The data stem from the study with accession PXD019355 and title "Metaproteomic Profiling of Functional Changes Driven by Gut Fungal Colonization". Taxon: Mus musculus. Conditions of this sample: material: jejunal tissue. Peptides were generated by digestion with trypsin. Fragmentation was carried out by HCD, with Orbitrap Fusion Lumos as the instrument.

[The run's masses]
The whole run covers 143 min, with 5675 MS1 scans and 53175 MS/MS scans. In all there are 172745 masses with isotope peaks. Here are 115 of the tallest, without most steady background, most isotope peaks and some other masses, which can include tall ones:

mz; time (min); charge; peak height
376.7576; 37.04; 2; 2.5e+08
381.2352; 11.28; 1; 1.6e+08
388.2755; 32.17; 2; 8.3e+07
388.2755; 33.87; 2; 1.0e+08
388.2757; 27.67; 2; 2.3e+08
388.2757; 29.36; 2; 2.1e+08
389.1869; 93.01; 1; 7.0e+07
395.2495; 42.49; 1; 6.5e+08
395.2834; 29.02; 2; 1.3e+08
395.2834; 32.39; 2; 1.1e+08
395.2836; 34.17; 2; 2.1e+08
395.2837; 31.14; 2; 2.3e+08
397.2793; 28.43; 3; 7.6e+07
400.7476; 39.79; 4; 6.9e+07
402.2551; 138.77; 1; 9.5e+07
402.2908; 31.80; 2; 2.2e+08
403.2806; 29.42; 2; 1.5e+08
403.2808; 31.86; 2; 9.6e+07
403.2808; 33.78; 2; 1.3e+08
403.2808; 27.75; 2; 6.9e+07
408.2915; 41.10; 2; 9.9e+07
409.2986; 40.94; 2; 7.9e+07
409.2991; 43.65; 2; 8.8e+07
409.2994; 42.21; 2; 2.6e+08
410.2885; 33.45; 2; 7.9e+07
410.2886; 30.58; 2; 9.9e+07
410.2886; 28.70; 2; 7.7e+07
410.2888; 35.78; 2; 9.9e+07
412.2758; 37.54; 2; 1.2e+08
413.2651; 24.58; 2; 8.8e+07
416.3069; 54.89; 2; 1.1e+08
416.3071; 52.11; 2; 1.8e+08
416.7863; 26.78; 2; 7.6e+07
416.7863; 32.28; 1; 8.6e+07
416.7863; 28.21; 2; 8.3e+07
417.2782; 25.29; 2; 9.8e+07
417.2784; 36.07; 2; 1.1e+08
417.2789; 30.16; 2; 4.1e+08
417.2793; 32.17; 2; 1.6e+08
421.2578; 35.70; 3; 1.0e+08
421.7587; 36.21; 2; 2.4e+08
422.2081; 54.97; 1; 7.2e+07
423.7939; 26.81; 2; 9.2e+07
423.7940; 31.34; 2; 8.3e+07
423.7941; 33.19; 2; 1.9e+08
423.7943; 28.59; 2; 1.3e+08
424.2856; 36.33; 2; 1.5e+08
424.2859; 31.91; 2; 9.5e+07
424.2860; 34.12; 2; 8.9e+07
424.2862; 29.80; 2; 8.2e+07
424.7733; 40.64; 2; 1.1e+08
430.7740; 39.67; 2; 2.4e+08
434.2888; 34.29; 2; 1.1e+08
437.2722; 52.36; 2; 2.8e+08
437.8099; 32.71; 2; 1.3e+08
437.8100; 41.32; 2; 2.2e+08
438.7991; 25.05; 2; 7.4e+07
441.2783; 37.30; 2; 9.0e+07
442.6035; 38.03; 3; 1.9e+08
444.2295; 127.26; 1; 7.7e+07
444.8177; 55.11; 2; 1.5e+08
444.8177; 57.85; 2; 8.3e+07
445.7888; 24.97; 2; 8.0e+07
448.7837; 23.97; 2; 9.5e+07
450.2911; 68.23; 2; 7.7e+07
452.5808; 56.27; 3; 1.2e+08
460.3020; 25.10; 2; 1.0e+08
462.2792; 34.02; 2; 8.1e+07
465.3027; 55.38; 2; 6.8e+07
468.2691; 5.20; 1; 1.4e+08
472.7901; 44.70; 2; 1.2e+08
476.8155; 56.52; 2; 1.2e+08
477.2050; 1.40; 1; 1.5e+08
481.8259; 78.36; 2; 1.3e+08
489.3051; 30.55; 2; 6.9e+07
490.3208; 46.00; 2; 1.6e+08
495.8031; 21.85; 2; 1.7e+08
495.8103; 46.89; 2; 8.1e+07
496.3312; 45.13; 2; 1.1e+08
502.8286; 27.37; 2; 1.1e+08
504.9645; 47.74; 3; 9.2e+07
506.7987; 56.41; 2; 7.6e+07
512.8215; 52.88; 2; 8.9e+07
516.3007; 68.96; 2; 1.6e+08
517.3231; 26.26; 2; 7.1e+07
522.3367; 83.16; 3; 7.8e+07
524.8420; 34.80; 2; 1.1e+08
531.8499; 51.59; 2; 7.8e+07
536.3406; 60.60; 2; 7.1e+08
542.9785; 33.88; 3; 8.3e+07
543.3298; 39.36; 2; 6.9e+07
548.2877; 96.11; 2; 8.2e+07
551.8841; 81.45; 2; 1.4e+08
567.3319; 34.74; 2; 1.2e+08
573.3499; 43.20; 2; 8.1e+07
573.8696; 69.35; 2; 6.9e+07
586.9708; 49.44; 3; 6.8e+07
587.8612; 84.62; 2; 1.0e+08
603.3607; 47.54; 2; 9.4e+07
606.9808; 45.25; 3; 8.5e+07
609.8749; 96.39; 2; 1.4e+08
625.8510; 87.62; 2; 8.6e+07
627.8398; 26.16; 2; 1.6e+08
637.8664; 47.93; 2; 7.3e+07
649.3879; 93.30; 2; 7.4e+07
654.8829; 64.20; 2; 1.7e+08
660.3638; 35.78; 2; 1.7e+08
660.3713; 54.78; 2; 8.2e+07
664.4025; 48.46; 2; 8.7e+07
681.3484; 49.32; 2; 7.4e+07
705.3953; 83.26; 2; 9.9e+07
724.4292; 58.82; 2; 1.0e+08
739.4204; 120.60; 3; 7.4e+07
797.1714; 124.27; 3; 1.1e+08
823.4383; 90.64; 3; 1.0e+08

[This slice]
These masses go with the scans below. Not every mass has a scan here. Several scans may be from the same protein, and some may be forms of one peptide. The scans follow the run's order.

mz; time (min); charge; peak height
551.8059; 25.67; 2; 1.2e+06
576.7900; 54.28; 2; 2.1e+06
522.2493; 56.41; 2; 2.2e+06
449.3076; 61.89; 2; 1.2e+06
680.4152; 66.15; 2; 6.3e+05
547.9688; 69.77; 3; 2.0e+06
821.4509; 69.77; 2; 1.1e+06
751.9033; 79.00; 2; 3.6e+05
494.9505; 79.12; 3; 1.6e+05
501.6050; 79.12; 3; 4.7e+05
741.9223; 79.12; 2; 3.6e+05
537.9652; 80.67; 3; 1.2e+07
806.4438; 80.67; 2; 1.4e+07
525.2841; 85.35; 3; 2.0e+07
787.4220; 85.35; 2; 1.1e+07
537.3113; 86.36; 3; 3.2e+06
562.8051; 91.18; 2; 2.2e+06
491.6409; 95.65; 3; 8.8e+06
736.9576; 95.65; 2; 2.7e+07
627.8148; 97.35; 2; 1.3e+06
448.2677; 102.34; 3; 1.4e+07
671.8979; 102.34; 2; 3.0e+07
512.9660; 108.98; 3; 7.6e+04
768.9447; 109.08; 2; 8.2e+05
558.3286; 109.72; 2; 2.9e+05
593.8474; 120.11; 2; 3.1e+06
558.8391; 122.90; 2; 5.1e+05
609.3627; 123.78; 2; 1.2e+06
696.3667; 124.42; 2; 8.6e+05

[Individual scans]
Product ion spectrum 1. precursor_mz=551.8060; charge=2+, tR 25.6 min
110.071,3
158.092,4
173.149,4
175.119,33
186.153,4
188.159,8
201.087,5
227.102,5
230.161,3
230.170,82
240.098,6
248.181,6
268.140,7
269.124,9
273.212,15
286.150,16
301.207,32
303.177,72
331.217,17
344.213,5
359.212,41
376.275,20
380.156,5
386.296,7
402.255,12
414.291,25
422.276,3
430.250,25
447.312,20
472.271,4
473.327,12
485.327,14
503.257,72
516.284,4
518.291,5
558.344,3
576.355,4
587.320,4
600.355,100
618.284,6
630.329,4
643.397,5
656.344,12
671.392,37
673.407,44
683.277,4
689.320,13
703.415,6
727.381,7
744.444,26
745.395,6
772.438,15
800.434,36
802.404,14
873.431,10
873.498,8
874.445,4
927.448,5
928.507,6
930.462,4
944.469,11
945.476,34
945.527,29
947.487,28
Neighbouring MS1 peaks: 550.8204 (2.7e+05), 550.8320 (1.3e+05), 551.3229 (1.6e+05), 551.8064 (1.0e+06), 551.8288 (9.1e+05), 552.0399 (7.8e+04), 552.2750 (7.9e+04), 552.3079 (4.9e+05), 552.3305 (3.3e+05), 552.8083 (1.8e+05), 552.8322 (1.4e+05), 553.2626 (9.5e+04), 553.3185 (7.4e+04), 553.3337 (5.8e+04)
Peptide matches:
* [TMT6plex]-AIADAEQR [confident]
Source protein: Keratin, type II cytoskeletal 8 (Krt8, P11679) (or a close relative)
Marked peaks:
158.09: y1-NH3
175.12: y1
201.09: internal AE
230.17: tag ion
273.21: a1
286.15: y2-NH3
301.21: b1
303.18: y2
386.30: a2
414.29: b2
485.33: b3
503.26: y4
600.36: b4
618.28: y5
643.40: a5
671.39: b5
689.32: y6
772.44: a6
800.43: b6
802.40: y7

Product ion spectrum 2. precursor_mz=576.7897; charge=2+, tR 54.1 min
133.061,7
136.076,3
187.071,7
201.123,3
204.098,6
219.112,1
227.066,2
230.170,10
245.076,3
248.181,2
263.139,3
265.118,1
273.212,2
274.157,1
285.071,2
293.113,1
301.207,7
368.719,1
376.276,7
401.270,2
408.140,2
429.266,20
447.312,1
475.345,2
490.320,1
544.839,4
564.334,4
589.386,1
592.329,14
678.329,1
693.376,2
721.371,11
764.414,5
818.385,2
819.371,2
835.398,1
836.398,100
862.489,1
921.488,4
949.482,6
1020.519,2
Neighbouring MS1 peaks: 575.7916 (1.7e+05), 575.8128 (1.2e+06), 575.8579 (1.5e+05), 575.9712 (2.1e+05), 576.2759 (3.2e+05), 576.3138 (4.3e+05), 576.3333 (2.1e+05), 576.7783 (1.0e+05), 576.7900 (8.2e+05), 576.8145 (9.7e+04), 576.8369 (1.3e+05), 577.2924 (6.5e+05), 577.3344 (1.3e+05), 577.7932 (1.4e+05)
Peptide matches:
* [TMT6plex]-AQYEDIAN [confident]
Source protein: Keratin, type II cytoskeletal 8 (Krt8, P11679) (or a close relative)
Marked peaks:
133.06: y1
136.08: Imm-Y
187.07: y2-NH3
204.10: y2
227.07: internal ED-H2O
230.17: tag ion
245.08: internal ED
265.12: internal YE-CO
273.21: a1
293.11: internal YE
301.21: b1
401.27: a2
408.14: internal YED
429.27: b2
564.33: a3
592.33: b3
693.38: a4
721.37: b4
818.39: b5-H2O
819.37: b5-NH3
836.40: b5
921.49: a6
949.48: b6
1020.52: b7

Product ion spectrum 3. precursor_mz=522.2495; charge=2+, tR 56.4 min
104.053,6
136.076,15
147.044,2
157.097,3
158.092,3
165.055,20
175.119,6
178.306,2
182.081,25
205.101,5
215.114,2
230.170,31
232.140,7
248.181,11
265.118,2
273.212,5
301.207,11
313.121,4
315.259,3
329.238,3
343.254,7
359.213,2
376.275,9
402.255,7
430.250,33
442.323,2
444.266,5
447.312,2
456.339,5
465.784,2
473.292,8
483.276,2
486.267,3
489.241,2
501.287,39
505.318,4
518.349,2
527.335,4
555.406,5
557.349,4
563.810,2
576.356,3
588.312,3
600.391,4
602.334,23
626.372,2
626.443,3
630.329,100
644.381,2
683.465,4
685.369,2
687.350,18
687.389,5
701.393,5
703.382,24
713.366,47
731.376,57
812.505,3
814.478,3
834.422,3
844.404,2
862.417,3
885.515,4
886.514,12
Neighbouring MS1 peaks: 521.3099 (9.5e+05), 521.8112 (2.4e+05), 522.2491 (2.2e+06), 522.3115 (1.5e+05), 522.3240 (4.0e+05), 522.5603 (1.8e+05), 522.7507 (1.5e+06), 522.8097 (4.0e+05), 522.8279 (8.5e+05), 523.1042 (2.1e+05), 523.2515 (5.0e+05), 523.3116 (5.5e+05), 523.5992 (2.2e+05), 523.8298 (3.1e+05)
Peptide matches:
* [TMT6plex]-AEAETMY [confident]
Source protein: Keratin, type II cytoskeletal 8 (Krt8, P11679) (or a close relative)
Marked peaks:
104.05: Imm-M
136.08: Imm-Y
182.08: y1
230.17: tag ion
273.21: a1
301.21: b1
313.12: y2
402.26: a2
430.25: b2
473.29: a3
483.28: b3-H2O
501.29: b3
602.33: a4
630.33: b4
703.38: a5
713.37: b5-H2O
731.38: b5
834.42: a6
844.40: b6-H2O
862.42: b6

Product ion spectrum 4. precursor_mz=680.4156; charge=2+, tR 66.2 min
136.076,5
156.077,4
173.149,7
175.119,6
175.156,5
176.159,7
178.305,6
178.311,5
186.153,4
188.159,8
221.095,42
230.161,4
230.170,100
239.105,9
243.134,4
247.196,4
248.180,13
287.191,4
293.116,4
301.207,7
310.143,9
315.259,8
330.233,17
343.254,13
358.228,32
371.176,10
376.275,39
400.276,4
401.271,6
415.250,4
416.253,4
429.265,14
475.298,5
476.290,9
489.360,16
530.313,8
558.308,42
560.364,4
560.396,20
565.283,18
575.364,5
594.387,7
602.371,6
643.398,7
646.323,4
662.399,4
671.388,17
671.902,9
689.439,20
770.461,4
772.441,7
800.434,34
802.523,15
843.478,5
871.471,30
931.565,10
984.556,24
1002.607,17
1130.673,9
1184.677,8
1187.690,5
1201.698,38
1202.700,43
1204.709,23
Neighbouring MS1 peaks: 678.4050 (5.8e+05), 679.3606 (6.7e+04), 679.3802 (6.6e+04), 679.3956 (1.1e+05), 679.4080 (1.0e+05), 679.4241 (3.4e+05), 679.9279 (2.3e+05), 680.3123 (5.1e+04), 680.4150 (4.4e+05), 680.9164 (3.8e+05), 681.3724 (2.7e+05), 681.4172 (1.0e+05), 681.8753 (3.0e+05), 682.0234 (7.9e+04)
Peptide matches:
* [TMT6plex]-QAEIEALK[TMT6plex] [confident]
Source protein: Keratin, type II cytoskeletal 8 (Krt8, P11679) (or a close relative)
Marked peaks:
230.17: tag ion
243.13: internal EI
330.23: a1
358.23: b1
376.28: y1
401.27: a2
429.27: b2
489.36: y2
530.31: a3
558.31: b3
560.40: y3
643.40: a4
671.39: b4
671.90: precursor-NH3++
689.44: y4
772.44: a5
800.43: b5
802.52: y5
843.48: a6
871.47: b6
931.57: y6
984.56: b7
1002.61: y7

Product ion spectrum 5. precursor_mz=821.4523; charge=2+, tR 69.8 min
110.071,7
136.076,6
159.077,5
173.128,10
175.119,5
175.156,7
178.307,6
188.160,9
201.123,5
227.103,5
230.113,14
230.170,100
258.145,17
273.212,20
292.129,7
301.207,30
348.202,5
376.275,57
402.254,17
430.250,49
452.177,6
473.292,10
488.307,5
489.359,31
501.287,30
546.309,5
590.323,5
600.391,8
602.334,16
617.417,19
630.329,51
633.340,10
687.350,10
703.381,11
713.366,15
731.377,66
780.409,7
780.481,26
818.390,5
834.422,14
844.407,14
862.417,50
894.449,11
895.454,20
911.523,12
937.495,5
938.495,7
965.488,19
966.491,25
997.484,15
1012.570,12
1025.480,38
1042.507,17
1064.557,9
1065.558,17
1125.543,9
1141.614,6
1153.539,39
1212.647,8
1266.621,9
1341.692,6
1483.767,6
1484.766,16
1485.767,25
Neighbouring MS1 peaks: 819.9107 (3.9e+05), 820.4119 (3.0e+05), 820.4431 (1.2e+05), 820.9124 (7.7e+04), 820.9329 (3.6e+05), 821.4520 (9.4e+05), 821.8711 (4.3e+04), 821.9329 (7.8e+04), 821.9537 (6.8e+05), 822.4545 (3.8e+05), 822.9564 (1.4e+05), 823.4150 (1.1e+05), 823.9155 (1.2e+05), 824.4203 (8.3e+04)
Relative to scan 3, the neutral mass is about 598.41 Da heavier. The peaks in common include scan 3's b1, b2, b3, b4, b5 and b6. Shifted by that mass: scan 3's y1 to 780.48 (y4 here), y2 to 911.52 (y5 here).
Peptide matches:
* [TMT6plex]-AEAETMYQIK[TMT6plex] [confident]
Source protein: Keratin, type II cytoskeletal 8 (Krt8, P11679) (or a close relative)
Marked peaks:
136.08: Imm-Y
230.17: tag ion
273.21: a1
292.13: internal YQ
301.21: b1
376.28: y1
402.25: a2
430.25: b2
473.29: a3
489.36: y2
501.29: b3
600.39: y3-NH3
602.33: a4
617.42: y3
630.33: b4
703.38: a5
713.37: b5-H2O
731.38: b5
780.48: y4
834.42: a6
844.41: b6-H2O
862.42: b6
911.52: y5
997.48: a7
1012.57: y6
1025.48: b7
1125.54: a8
1141.61: y7
1153.54: b8
1212.65: y8
1266.62: b9
1341.69: y9

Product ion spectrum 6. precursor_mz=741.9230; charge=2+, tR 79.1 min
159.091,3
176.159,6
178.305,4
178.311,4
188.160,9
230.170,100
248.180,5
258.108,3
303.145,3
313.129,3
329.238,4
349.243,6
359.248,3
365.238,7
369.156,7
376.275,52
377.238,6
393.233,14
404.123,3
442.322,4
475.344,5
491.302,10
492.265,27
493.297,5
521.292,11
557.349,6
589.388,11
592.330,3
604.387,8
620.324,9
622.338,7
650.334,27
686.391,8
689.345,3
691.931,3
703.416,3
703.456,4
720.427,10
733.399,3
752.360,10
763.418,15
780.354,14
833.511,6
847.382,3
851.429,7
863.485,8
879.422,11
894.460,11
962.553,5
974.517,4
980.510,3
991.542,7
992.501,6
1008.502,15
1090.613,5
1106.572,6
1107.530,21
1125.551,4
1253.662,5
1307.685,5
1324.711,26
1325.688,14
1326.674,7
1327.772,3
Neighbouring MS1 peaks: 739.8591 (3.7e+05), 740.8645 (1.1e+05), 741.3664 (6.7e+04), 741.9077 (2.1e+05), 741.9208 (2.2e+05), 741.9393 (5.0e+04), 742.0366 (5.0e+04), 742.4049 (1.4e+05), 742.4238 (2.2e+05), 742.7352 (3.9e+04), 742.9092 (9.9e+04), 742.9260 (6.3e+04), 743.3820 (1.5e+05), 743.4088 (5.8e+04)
Peptide matches:
* [TMT6plex]-YQELMNVK[TMT6plex] [confident]
Source protein: Keratin, type II cytoskeletal 8 (Krt8, P11679) (or a close relative)
Marked peaks:
230.17: tag ion
359.25: y1-NH3
365.24: a1
376.28: y1
393.23: b1
475.34: y2
493.30: a2
521.29: b2
589.39: y3
622.34: a3
650.33: b3
720.43: y4
763.42: b4
833.51: y5
894.46: b5
962.55: y6
980.51: a6
1008.50: b6
1090.61: y7
Probably mixed in: [TMT6plex]-FDQC[Carbamidomethyl]VLDK[TMT6plex]/2 at m/z 741.90, with y2 491.30, b2 492.27, y3 604.39, b3 620.32, y4 703.46, b4 780.35, y5 863.49, b5 879.42, y6 991.54, b6 992.50, y7 1106.57, b7 1107.53

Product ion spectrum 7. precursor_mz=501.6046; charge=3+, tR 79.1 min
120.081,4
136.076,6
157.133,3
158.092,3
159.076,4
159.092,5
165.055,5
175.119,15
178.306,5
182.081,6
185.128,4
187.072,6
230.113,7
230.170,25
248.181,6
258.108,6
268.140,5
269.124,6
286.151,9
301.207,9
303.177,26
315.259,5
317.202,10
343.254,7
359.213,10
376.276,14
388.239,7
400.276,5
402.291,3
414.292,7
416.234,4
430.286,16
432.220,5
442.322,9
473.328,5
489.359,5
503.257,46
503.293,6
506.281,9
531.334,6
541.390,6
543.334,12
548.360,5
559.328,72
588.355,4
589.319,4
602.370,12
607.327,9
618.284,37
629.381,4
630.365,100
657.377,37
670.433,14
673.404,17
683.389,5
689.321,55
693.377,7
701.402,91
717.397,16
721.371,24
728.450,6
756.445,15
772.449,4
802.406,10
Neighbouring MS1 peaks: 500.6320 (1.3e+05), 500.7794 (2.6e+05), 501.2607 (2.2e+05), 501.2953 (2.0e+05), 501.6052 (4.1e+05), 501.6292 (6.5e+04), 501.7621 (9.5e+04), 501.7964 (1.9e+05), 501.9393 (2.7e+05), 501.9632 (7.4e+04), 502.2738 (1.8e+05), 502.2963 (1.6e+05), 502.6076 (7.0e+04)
Compared with scan 1, this peptide measures about 400.19 Da heavier. Recurring here: that scan's y1, y2, y4, y5, y6 and y7. Moved by the same mass: that scan's b1 to 701.40 (b5 here).
Peptide matches:
* [TMT6plex]-SLEAAIADAEQR [confident]
Source protein: Keratin, type II cytoskeletal 8 (Krt8, P11679) (or a close relative)
Marked peaks:
157.13: internal AI-CO
158.09: y1-NH3
159.08: internal AD-CO
175.12: y1
185.13: internal AI
187.07: internal AD
230.11: internal EQ-CO
230.17: tag ion
258.11: internal EQ
286.15: y2-NH3
303.18: y2
317.20: b1
402.29: a2
430.29: b2
432.22: y3
503.26: y4
531.33: a3
559.33: b3
602.37: a4
618.28: y5
630.37: b4
673.40: a5
683.39: b5-H2O
689.32: y6
701.40: b5
802.41: y7

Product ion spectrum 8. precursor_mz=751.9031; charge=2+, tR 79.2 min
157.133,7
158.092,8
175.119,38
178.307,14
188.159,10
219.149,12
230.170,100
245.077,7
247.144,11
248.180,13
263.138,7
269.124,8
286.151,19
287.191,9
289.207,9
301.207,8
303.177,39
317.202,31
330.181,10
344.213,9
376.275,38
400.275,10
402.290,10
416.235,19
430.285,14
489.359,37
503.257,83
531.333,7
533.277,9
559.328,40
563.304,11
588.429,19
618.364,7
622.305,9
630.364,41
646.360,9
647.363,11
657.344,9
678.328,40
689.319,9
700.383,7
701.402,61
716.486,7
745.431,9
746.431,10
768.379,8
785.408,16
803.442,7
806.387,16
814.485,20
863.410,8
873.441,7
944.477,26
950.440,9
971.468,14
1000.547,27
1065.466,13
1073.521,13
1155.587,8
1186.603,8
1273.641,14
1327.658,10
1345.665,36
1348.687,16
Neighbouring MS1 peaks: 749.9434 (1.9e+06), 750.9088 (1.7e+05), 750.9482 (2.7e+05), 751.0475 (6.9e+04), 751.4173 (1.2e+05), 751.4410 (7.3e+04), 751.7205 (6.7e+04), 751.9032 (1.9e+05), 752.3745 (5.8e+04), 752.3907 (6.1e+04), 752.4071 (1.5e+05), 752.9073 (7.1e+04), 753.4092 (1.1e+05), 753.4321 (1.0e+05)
The same neutral mass as scan 7, at another charge and at about the same time. Shared peaks include scan 7's b2, b3, b4, b5, y1, y2, y4 and y6.
Peptide matches:
* [TMT6plex]-SLEAAIADAEQR [confident]
Source protein: Keratin, type II cytoskeletal 8 (Krt8, P11679) (or a close relative)
Marked peaks:
158.09: y1-NH3
175.12: y1
230.17: tag ion
286.15: y2-NH3
289.21: a1
303.18: y2
317.20: b1
402.29: a2
430.29: b2
503.26: y4
531.33: a3
559.33: b3
630.36: b4
689.32: y6
701.40: b5
814.49: b6
873.44: y8
944.48: y9
1000.55: b8
1073.52: y10
1186.60: y11

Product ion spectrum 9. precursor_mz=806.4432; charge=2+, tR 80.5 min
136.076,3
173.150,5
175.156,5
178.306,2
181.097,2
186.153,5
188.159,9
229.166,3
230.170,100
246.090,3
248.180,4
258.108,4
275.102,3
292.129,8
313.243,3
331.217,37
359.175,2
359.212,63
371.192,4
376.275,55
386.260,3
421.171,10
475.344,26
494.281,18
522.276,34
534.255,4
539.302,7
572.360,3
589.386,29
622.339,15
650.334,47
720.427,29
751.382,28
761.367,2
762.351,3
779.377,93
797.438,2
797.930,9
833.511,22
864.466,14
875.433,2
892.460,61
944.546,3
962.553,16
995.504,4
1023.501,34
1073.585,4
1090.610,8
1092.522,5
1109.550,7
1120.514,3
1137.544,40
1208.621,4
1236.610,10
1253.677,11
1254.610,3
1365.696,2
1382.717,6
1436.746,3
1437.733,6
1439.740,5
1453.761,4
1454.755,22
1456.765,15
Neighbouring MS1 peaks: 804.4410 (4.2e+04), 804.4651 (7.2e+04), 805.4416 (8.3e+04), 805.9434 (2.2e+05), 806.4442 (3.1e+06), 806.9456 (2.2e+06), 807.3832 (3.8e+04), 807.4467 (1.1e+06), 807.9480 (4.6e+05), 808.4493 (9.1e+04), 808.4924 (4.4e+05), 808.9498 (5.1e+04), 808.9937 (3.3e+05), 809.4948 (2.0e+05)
Relative to scan 6, the neutral mass is about 129.04 Da heavier. Shared peaks include that scan's y1, y2, y3, y4, y5, y6 and y7. Shifted by that mass: scan 6's b1 to 522.28 (b2 here), b2 to 650.33 (b3 here), b3 to 779.38 (b4 here), b4 to 892.46 (b5 here), b5 to 1023.50 (b6 here).
Peptide matches:
* [TMT6plex]-EYQELMNVK[TMT6plex] [confident]
Source protein: Keratin, type II cytoskeletal 8 (Krt8, P11679) (or a close relative)
Marked peaks:
136.08: Imm-Y
230.17: tag ion
246.09: internal MN
258.11: internal QE
292.13: internal YQ
331.22: a1
359.18: internal LMN
359.21: b1
371.19: internal QEL
376.28: y1
421.17: internal YQE
475.34: y2
494.28: a2
522.28: b2
534.26: internal YQEL
572.36: y3-NH3
589.39: y3
622.34: a3
650.33: b3
720.43: y4
751.38: a4
761.37: b4-H2O
762.35: b4-NH3
779.38: b4
797.44: precursor-H2O++
797.93: precursor-NH3++
833.51: y5
864.47: a5
875.43: b5-NH3
892.46: b5
944.55: y6-H2O
962.55: y6
995.50: a6
1023.50: b6
1073.59: y7-NH3
1090.61: y7
1109.55: a7
1120.51: b7-NH3
1137.54: b7
1208.62: a8
1236.61: b8
1253.68: y8

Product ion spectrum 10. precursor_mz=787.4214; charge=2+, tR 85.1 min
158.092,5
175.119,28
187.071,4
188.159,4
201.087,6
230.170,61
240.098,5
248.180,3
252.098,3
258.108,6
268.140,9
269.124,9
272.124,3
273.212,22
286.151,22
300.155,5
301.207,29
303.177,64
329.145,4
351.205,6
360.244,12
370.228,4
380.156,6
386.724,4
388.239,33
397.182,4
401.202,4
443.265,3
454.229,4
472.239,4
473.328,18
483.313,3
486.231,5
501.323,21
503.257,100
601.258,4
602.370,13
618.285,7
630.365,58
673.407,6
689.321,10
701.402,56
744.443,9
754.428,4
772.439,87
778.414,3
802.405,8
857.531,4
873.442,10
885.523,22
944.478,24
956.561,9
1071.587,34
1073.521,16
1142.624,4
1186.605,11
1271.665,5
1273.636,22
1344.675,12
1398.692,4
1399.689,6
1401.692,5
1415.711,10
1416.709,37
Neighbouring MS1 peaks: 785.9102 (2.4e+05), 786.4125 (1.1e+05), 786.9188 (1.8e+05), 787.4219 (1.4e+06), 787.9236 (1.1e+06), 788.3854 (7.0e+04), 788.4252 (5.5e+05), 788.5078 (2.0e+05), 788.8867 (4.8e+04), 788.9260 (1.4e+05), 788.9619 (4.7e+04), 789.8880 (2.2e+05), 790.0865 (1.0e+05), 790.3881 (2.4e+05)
Compared with scan 7, this peptide measures about 71.04 Da heavier. Recurring here: scan 7's y1, y2, y4, y5, y6 and y7. Moved by the same mass: that scan's b1 to 388.24 (b2 here), b2 to 501.32 (b3 here), b3 to 630.37 (b4 here), b4 to 701.40 (b5 here), b5 to 772.44 (b6 here).
Peptide matches:
* [TMT6plex]-ASLEAAIADAEQR [confident]
Source protein: Keratin, type II cytoskeletal 8 (Krt8, P11679) (or a close relative)
Marked peaks:
158.09: y1-NH3
175.12: y1
187.07: internal AD
201.09: internal EA
230.17: tag ion
240.10: internal EQ-H2O
258.11: internal EQ
272.12: internal EAA
273.21: a1
286.15: y2-NH3
300.16: internal IAD
301.21: b1
303.18: y2
329.15: internal AEQ
360.24: a2
370.23: b2-H2O
388.24: b2
401.20: internal SLEA
473.33: a3
483.31: b3-H2O
486.23: y4-NH3
501.32: b3
503.26: y4
601.26: y5-NH3
602.37: a4
618.29: y5
630.37: b4
673.41: a5
689.32: y6
701.40: b5
744.44: a6
754.43: b6-H2O
772.44: b6
778.41: precursor-H2O++
802.41: y7
857.53: a7
873.44: y8
885.52: b7
944.48: y9
956.56: b8
1071.59: b9
1073.52: y10
1142.62: b10
1186.61: y11
1271.67: b11
1273.64: y12

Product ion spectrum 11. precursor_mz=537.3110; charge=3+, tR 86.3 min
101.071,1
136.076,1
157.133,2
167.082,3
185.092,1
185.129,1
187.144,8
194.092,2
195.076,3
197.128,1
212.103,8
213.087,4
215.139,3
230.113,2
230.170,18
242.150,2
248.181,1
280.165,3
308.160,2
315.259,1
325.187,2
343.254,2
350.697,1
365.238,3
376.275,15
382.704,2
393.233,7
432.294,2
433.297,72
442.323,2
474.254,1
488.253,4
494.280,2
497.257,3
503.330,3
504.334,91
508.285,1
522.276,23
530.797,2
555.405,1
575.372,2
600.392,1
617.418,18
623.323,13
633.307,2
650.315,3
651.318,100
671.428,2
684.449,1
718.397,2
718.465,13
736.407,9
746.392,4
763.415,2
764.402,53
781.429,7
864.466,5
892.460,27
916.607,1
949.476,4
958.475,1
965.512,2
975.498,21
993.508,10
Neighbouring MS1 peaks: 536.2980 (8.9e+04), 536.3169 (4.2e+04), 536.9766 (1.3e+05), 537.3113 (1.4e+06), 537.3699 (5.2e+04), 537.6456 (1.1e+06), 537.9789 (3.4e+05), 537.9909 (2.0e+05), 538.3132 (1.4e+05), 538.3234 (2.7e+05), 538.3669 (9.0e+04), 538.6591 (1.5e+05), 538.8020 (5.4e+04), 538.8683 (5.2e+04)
Peptide matches:
* [TMT6plex]-YEELQTLAGK[TMT6plex] [confident]
Source protein: Keratin, type II cytoskeletal 8 (Krt8, P11679) (or a close relative)
Marked peaks:
101.07: Imm-Q
136.08: Imm-Y
157.13: internal LA-CO
185.13: internal LA
187.14: internal TL-CO
197.13: internal TL-H2O
212.10: internal QT-H2O
215.14: internal TL
230.11: internal QT
230.17: tag ion
242.15: internal LQ
365.24: a1
376.28: y1
393.23: b1
433.30: y2
494.28: a2
504.33: y3
522.28: b2
600.39: y4-NH3
617.42: y4
623.32: a3
633.31: b3-H2O
651.32: b3
718.47: y5
736.41: a4
746.39: b4-H2O
764.40: b4
864.47: a5
892.46: b5
965.51: a6
975.50: b6-H2O
993.51: b6

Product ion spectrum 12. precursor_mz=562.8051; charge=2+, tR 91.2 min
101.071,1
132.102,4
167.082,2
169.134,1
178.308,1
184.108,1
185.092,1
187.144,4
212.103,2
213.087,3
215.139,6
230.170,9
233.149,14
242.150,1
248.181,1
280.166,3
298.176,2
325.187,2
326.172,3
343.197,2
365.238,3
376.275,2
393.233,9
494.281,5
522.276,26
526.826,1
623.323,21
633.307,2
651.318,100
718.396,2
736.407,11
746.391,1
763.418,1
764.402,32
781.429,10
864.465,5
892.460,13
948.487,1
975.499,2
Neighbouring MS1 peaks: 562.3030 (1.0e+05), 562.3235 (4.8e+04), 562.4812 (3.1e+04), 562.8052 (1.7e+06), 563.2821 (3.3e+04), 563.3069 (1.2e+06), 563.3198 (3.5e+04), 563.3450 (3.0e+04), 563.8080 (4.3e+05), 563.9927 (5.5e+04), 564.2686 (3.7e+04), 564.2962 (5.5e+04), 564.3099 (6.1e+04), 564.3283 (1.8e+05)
Compared with scan 11, the neutral mass is about 485.32 Da lighter. Shared peaks include scan 11's b1, b2, b3, b4 and b5. Shifted by that mass: scan 11's y4 to 132.10 (y1 here), y5 to 233.15 (y2 here).
Peptide matches:
* [TMT6plex]-YEELQTL [confident]
Source protein: Keratin, type II cytoskeletal 8 (Krt8, P11679) (or a close relative)
Marked peaks:
101.07: Imm-Q
132.10: y1
215.14: y2-H2O
230.17: tag ion
233.15: y2
242.15: internal LQ
343.20: y3-H2O
365.24: a1
393.23: b1
494.28: a2
522.28: b2
623.32: a3
633.31: b3-H2O
651.32: b3
736.41: a4
746.39: b4-H2O
764.40: b4
864.47: a5
892.46: b5
975.50: b6-H2O

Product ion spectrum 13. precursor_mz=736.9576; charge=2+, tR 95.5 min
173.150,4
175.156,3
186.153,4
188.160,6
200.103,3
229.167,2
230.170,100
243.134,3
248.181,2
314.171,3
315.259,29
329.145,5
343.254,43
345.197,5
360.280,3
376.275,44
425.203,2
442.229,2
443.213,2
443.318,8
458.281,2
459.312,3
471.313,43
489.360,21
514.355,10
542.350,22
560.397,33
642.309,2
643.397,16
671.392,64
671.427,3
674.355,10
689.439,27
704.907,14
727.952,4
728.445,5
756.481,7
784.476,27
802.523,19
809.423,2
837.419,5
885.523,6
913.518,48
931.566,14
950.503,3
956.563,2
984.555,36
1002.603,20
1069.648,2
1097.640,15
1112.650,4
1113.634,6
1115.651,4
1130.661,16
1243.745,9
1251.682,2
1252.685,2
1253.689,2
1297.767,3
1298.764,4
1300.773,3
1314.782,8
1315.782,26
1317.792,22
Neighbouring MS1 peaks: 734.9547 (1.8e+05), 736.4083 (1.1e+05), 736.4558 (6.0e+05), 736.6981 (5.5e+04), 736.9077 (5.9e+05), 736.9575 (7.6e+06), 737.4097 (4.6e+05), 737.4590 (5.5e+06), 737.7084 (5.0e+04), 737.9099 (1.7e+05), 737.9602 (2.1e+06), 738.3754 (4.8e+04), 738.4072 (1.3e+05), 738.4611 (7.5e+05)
Against scan 4, the neutral mass is about 113.08 Da heavier. Recurring here: scan 4's y1, y2, y3, y4, y5, y6 and y7. Shifted by that mass: that scan's b1 to 471.31 (b2 here), b2 to 542.35 (b3 here), b3 to 671.39 (b4 here), b4 to 784.48 (b5 here), b5 to 913.52 (b6 here).
Peptide matches:
* [TMT6plex]-LQAEIEALK[TMT6plex] [confident]
Source protein: Keratin, type II cytoskeletal 8 (Krt8, P11679) (or a close relative)
Marked peaks:
200.10: internal QA
230.17: tag ion
243.13: internal EI
314.17: internal AEI
315.26: a1
329.15: internal QAE
343.25: b1
376.28: y1
442.23: internal QAEI
443.21: internal AEIE
443.32: a2
471.31: b2
489.36: y2
514.36: a3
542.35: b3
560.40: y3
643.40: a4
671.39: b4
671.43: y4-H2O
689.44: y4
727.95: precursor-H2O++
728.45: precursor-NH3++
756.48: a5
784.48: b5
802.52: y5
885.52: a6
913.52: b6
931.57: y6
956.56: a7
984.56: b7
1002.60: y7
1069.65: a8
1097.64: b8
1112.65: y8-H2O
1113.63: y8-NH3
1130.66: y8

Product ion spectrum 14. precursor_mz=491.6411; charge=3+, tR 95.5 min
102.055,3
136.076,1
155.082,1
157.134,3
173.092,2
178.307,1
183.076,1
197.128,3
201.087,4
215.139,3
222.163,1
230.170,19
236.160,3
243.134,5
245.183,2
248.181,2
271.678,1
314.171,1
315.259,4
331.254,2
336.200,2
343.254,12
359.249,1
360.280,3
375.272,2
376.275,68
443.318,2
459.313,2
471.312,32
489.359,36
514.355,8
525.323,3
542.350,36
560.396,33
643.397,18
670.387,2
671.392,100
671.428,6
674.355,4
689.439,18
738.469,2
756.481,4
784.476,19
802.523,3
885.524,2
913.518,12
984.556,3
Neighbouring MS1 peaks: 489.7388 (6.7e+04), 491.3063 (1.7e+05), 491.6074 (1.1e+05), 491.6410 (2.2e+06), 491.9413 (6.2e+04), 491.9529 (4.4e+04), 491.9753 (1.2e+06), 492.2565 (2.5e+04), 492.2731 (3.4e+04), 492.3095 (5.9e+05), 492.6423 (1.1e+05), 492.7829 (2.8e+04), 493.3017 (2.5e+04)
The same neutral mass as scan 13, at another charge and at about the same time. Shared peaks include that scan's b5, b6, b7, y1, y2, y3, y4 and y5.
Peptide matches:
* [TMT6plex]-LQAEIEALK[TMT6plex] [confident]
Source protein: Keratin, type II cytoskeletal 8 (Krt8, P11679) (or a close relative)
Marked peaks:
102.06: Imm-E
173.09: internal AE-CO
183.08: internal AE-H2O
201.09: internal AE
215.14: internal EI-CO
230.17: tag ion
243.13: internal EI
245.18: y2++
314.17: internal AEI
315.26: a1
343.25: b1
359.25: y1-NH3
376.28: y1
443.32: a2
471.31: b2
489.36: y2
514.36: a3
525.32: b3-NH3
542.35: b3
560.40: y3
643.40: a4
671.39: b4
671.43: y4-H2O
689.44: y4
756.48: a5
784.48: b5
802.52: y5
885.52: a6
913.52: b6
984.56: b7

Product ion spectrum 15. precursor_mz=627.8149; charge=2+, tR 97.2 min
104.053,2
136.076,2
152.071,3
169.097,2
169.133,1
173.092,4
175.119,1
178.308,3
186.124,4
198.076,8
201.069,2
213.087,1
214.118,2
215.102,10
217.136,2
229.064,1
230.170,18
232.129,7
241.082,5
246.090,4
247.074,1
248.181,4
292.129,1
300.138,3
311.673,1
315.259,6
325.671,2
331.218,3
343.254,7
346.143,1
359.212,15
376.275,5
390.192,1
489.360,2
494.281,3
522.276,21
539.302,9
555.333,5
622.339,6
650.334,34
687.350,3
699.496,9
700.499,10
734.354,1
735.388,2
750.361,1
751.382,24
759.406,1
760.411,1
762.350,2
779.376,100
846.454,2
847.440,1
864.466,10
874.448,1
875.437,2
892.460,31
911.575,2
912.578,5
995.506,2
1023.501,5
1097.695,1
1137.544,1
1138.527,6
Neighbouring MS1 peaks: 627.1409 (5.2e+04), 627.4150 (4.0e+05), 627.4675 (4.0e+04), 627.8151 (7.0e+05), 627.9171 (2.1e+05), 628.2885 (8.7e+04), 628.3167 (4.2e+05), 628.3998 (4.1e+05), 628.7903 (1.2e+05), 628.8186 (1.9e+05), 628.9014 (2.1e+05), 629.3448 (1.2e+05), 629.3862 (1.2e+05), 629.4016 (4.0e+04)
Against scan 9, the neutral mass is about 357.26 Da lighter. Shared peaks include scan 9's b1, b2, b3, b4, b5, b6 and b7. Shifted by that mass: scan 9's y3 to 232.13 (y2 here).
Peptide matches:
* [TMT6plex]-EYQELMNV [confident]
Source protein: Keratin, type II cytoskeletal 8 (Krt8, P11679) (or a close relative)
Marked peaks:
104.05: Imm-M
136.08: Imm-Y
214.12: y2-H2O
215.10: y2-NH3
230.17: tag ion
232.13: y2
246.09: internal MN
292.13: internal YQ
331.22: a1
346.14: y3-NH3
359.21: b1
494.28: a2
522.28: b2
622.34: a3
650.33: b3
751.38: a4
762.35: b4-NH3
779.38: b4
864.47: a5
874.45: b5-H2O
875.44: b5-NH3
892.46: b5
995.51: a6
1023.50: b6
1137.54: b7

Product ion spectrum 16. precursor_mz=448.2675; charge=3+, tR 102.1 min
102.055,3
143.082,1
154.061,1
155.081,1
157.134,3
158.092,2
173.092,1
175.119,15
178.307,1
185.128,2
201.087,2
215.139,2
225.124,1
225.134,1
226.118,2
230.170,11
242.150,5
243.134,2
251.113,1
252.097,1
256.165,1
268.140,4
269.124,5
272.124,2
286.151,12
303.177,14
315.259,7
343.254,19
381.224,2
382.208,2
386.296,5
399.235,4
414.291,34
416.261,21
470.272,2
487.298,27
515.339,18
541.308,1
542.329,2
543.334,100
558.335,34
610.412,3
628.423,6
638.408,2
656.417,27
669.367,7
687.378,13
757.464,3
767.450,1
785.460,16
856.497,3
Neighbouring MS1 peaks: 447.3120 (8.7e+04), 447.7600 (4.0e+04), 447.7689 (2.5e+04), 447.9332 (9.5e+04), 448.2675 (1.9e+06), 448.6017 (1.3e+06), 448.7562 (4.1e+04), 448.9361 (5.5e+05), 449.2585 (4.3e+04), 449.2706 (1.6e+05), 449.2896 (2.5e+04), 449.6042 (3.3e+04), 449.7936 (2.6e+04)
Peptide matches:
* [TMT6plex]-LAELEAALQR [confident]
Source protein: Keratin, type II cytoskeletal 8 (Krt8, P11679) (or a close relative)
Marked peaks:
102.06: Imm-E
143.08: internal AA
157.13: internal AL-CO
158.09: y1-NH3
173.09: internal AE-CO
175.12: y1
185.13: internal AL
201.09: internal AE
215.14: internal EL-CO
225.12: internal EL-H2O
230.17: tag ion
242.15: internal LQ
243.13: internal EL
256.17: internal AAL
272.12: internal EAA
286.15: y2-NH3
303.18: y2
315.26: a1
343.25: b1
386.30: a2
399.24: y3-NH3
414.29: b2
416.26: y3
470.27: y4-NH3
487.30: y4
515.34: a3
541.31: y5-NH3
543.33: b3
558.34: y5
628.42: a4
638.41: b4-H2O
656.42: b4
669.37: y6-H2O
687.38: y6
757.46: a5
767.45: b5-H2O
785.46: b5
856.50: b6

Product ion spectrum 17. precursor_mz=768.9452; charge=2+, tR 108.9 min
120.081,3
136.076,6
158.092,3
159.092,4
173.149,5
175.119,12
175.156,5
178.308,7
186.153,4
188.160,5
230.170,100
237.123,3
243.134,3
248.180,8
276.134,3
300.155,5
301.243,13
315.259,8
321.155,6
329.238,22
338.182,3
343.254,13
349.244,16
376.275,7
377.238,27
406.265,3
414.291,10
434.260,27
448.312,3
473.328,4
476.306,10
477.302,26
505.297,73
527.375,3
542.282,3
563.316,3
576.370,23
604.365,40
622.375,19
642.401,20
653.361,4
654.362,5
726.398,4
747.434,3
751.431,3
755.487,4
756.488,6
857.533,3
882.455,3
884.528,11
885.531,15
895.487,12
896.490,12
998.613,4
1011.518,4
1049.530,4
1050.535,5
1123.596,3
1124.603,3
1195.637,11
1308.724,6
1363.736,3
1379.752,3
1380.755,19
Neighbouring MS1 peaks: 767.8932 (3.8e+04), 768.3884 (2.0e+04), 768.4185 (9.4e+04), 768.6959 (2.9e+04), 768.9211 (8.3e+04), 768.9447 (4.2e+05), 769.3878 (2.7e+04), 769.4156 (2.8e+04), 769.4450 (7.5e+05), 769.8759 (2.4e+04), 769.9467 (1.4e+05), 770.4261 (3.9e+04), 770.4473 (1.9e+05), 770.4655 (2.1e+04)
Peptide matches:
* [TMT6plex]-LALDIEITTYR [confident]
Source protein: Keratin, type II cytoskeletal 8 (Krt8, P11679) (or a close relative)
Marked peaks:
136.08: Imm-Y
158.09: y1-NH3
175.12: y1
230.17: tag ion
315.26: a1
321.16: y2-NH3
338.18: y2
343.25: b1
414.29: b2
527.38: b3
642.40: b4
653.36: y5
755.49: b5
884.53: b6
895.49: y7
896.49: y7 13C
1123.60: y9
1124.60: y9 13C

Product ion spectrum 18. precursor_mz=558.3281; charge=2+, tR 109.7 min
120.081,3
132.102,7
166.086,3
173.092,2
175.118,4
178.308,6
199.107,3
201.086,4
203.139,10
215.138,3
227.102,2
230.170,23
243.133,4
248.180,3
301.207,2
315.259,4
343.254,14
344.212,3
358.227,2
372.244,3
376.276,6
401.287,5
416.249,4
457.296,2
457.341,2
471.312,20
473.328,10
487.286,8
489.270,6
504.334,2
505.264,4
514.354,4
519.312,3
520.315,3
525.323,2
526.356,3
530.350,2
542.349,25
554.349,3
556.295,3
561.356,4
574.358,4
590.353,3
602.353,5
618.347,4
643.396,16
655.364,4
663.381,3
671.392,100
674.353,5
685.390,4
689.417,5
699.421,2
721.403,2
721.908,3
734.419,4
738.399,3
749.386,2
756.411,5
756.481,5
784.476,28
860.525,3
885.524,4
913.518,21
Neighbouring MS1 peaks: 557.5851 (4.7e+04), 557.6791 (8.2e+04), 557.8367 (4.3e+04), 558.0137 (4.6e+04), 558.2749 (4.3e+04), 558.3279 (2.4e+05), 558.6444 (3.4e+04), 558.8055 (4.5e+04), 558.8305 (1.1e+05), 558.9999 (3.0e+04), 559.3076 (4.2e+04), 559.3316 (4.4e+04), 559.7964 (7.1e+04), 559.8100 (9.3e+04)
Against scan 13, the neutral mass is about 357.26 Da lighter. Recurring here: scan 13's b1, b2, b3, b4, b5 and b6. Shifted by that mass: that scan's y2 to 132.10 (y1 here), y3 to 203.14 (y2 here).
Peptide matches:
* [TMT6plex]-LQAEIEAL [confident]
Source protein: Keratin, type II cytoskeletal 8 (Krt8, P11679) (or a close relative)
Marked peaks:
132.10: y1
173.09: internal AE-CO
201.09: internal AE
203.14: y2
215.14: internal EI-CO
230.17: tag ion
243.13: internal EI
315.26: a1
343.25: b1
471.31: b2
514.35: a3
525.32: b3-NH3
542.35: b3
556.30: y5-H2O
643.40: a4
671.39: b4
756.48: a5
784.48: b5
885.52: a6
913.52: b6

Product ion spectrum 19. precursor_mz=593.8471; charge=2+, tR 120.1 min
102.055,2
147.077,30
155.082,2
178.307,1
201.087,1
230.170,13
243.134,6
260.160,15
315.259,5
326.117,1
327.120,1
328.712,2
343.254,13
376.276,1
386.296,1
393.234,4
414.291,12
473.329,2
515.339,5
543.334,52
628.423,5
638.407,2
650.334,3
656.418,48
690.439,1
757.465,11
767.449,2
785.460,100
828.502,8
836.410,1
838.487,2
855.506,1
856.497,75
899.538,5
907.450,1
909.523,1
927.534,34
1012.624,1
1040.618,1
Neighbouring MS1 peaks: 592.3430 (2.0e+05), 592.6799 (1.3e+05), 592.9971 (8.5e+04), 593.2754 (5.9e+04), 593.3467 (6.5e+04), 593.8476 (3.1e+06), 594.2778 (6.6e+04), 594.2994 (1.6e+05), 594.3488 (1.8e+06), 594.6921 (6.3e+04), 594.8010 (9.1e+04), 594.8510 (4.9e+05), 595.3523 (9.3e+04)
Compared with scan 16, the neutral mass is about 156.10 Da lighter. Recurring here: scan 16's b1, b2, b3, b4, b5 and b6. Moved by the same mass: that scan's y2 to 147.08 (y1 here), y3 to 260.16 (y2 here).
Peptide matches:
* [TMT6plex]-LAELEAALQ [confident]
Source protein: Keratin, type II cytoskeletal 8 (Krt8, P11679) (or a close relative)
Marked peaks:
102.06: Imm-E
147.08: y1
201.09: internal AE
230.17: tag ion
243.13: y2-NH3
260.16: y2
315.26: a1
343.25: b1
386.30: a2
414.29: b2
515.34: a3
543.33: b3
628.42: a4
638.41: b4-H2O
656.42: b4
757.47: a5
767.45: b5-H2O
785.46: b5
828.50: a6
838.49: b6-H2O
856.50: b6
899.54: a7
909.52: b7-H2O
927.53: b7
1012.62: a8
1040.62: b8

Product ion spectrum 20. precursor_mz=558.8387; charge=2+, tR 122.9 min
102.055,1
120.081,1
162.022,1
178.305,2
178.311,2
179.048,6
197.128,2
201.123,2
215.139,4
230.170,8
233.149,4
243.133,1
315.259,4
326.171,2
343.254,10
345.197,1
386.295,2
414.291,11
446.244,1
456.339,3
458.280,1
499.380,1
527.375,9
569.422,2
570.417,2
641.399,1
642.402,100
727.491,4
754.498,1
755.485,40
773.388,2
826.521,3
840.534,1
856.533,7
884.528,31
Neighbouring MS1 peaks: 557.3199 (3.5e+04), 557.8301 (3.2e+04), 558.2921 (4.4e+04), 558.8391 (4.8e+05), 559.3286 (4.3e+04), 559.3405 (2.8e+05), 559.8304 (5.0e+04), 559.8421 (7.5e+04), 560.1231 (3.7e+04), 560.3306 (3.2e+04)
Compared with scan 17, this peptide measures about 420.21 Da lighter. Shared peaks include scan 17's b1, b2, b3, b4, b5 and b6. Shifted by that mass: that scan's y5 to 233.15 (y2 here).
Peptide matches:
* [TMT6plex]-LALDIEIT [confident]
Source protein: Keratin, type II cytoskeletal 8 (Krt8, P11679) (or a close relative)
Marked peaks:
102.06: y1-H2O
215.14: y2-H2O
230.17: tag ion
233.15: y2
243.13: internal IE
315.26: a1
343.25: b1
386.30: a2
414.29: b2
499.38: a3
527.38: b3
642.40: b4
727.49: a5
755.49: b5
856.53: a6
884.53: b6

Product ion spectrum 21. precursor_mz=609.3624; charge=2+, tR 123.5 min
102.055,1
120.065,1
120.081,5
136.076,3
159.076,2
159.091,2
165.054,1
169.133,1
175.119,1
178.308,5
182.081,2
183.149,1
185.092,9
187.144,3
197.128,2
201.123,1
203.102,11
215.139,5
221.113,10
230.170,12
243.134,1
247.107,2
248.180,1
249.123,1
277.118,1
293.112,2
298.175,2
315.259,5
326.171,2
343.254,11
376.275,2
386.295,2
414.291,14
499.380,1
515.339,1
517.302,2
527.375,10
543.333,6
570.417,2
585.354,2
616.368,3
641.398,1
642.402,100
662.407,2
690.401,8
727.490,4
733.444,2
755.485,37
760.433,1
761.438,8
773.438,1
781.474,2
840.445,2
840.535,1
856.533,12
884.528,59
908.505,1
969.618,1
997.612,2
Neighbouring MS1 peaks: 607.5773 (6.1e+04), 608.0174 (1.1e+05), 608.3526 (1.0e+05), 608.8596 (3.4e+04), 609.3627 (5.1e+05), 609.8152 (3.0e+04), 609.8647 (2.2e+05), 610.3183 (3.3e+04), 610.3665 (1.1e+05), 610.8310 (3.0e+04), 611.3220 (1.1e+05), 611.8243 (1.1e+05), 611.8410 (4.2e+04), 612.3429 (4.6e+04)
Relative to scan 20, the neutral mass is about 101.05 Da heavier. The peaks in common include that scan's b1, b2, b3, b4, b5 and b6.
Peptide matches:
* [TMT6plex]-LALDIEITT [confident]
Source protein: Keratin, type II cytoskeletal 8 (Krt8, P11679) (or a close relative)
Marked peaks:
102.06: y1-H2O
120.07: y1
187.14: internal IT-CO
197.13: internal IT-H2O
203.10: y2-H2O
215.14: internal IT
221.11: y2
230.17: tag ion
243.13: internal IE
315.26: a1
343.25: b1
386.30: a2
414.29: b2
499.38: a3
527.38: b3
642.40: b4
727.49: a5
755.49: b5
856.53: a6
884.53: b6
969.62: a7
997.61: b7

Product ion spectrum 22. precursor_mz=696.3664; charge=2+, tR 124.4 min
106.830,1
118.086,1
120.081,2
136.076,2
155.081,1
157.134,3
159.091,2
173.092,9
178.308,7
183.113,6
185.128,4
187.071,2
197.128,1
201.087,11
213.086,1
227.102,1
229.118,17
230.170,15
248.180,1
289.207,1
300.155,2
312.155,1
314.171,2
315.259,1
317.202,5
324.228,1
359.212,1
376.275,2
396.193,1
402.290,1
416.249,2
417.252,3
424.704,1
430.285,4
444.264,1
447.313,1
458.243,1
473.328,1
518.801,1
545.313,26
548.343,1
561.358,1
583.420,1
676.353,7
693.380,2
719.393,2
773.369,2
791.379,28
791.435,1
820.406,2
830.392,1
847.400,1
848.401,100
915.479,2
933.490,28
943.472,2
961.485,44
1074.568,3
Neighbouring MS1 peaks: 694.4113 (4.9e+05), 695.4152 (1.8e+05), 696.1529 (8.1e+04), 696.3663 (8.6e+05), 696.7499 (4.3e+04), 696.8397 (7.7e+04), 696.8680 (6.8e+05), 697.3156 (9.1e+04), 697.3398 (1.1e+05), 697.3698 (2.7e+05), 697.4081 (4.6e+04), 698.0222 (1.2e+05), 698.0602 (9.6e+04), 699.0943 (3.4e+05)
Peptide matches:
* [TMT6plex]-SLDMDGIIAEV [confident]
Source protein: Keratin, type II cytoskeletal 8 (Krt8, P11679) (or a close relative)
Marked peaks:
118.09: y1
157.13: internal IA-CO
173.09: internal AE-CO
185.13: internal IA
201.09: internal AE
229.12: y2-H2O
230.17: tag ion
289.21: a1
300.16: y3-H2O
314.17: internal IAE
317.20: b1
402.29: a2
430.29: b2
545.31: b3
676.35: b4
773.37: b5-H2O
791.38: b5
820.41: a6
830.39: b6-H2O
848.40: b6
933.49: a7
943.47: b7-H2O
961.49: b7
1074.57: b8

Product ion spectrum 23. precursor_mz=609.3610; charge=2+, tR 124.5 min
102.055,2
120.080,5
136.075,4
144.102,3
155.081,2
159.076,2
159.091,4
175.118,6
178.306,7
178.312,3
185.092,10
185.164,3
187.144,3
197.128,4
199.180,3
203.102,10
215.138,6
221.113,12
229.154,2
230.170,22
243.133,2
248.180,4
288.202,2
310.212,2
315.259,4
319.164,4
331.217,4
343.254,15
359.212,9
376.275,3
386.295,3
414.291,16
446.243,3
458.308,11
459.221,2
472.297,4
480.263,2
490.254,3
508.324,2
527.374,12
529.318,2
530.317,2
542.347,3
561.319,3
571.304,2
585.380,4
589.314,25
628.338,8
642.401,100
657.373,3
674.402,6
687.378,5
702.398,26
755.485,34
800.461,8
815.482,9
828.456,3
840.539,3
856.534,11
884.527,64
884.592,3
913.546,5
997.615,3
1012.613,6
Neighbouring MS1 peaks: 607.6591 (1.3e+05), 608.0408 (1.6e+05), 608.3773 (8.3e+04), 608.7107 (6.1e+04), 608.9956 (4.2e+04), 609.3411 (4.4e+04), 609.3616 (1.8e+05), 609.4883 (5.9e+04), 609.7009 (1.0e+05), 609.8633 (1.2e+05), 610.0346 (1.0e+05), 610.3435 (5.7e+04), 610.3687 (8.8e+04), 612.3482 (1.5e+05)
Same precursor as scan 21. Shared peaks include scan 21's b1, b2, b3, b4, b5, b6, b7 and y2.
Peptide matches:
* [TMT6plex]-LALDIEITT [confident]
Source protein: Keratin, type II cytoskeletal 8 (Krt8, P11679) (or a close relative)
Marked peaks:
102.06: y1-H2O
187.14: internal IT-CO
197.13: internal IT-H2O
203.10: y2-H2O
215.14: internal IT
221.11: y2
230.17: tag ion
243.13: internal IE
315.26: a1
343.25: b1
386.30: a2
414.29: b2
527.37: b3
642.40: b4
755.49: b5
856.53: a6
884.53: b6
997.62: b7

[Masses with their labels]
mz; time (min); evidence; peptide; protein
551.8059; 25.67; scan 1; [TMT6plex]-AIADAEQR; Krt8 (or a close relative)
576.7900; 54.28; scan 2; [TMT6plex]-AQYEDIAN; Krt8 (or a close relative)
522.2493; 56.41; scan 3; [TMT6plex]-AEAETMY; Krt8 (or a close relative)
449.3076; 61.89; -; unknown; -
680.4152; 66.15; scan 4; [TMT6plex]-QAEIEALK[TMT6plex]; Krt8 (or a close relative)
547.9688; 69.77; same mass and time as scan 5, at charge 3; [TMT6plex]-AEAETMYQIK[TMT6plex]; Krt8 (or a close relative)
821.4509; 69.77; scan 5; [TMT6plex]-AEAETMYQIK[TMT6plex]; Krt8 (or a close relative)
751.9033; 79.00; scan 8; [TMT6plex]-SLEAAIADAEQR; Krt8 (or a close relative)
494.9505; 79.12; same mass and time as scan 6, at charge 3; [TMT6plex]-YQELMNVK[TMT6plex]; Krt8 (or a close relative)
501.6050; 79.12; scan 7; [TMT6plex]-SLEAAIADAEQR; Krt8 (or a close relative)
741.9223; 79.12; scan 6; [TMT6plex]-YQELMNVK[TMT6plex]; Krt8 (or a close relative)
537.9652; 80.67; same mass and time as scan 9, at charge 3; [TMT6plex]-EYQELMNVK[TMT6plex]; Krt8 (or a close relative)
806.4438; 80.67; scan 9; [TMT6plex]-EYQELMNVK[TMT6plex]; Krt8 (or a close relative)
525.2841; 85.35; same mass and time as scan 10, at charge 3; [TMT6plex]-ASLEAAIADAEQR; Krt8 (or a close relative)
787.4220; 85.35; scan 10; [TMT6plex]-ASLEAAIADAEQR; Krt8 (or a close relative)
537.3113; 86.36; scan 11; [TMT6plex]-YEELQTLAGK[TMT6plex]; Krt8 (or a close relative)
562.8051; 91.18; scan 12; [TMT6plex]-YEELQTL; Krt8 (or a close relative)
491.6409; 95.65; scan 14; [TMT6plex]-LQAEIEALK[TMT6plex]; Krt8 (or a close relative)
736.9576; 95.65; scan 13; [TMT6plex]-LQAEIEALK[TMT6plex]; Krt8 (or a close relative)
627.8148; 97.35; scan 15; [TMT6plex]-EYQELMNV; Krt8 (or a close relative)
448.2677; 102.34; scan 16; [TMT6plex]-LAELEAALQR; Krt8 (or a close relative)
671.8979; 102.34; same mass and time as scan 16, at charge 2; [TMT6plex]-LAELEAALQR; Krt8 (or a close relative)
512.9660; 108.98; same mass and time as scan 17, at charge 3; [TMT6plex]-LALDIEITTYR; Krt8 (or a close relative)
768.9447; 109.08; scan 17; [TMT6plex]-LALDIEITTYR; Krt8 (or a close relative)
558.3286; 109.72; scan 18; [TMT6plex]-LQAEIEAL; Krt8 (or a close relative)
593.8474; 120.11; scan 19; [TMT6plex]-LAELEAALQ; Krt8 (or a close relative)
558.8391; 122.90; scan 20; [TMT6plex]-LALDIEIT; Krt8 (or a close relative)
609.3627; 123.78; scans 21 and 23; [TMT6plex]-LALDIEITT; Krt8 (or a close relative)
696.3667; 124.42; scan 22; [TMT6plex]-SLDMDGIIAEV; Krt8 (or a close relative)

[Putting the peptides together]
- Scans 1, 2, 3, 4, 5, 6, 7, 8, 9, 10, 11, 12, 13, 14, 15, 16, 17, 18, 19, 20, 21, 22 and 23: 20 peptides of Keratin, type II cytoskeletal 8 (Krt8, P11679). These scans cover residues 259-269, 271-278, 282-301, 323-331, 335-347, 359-368 and 379-398 of its 490 residues. 5 of the peptides could also come from a close relative.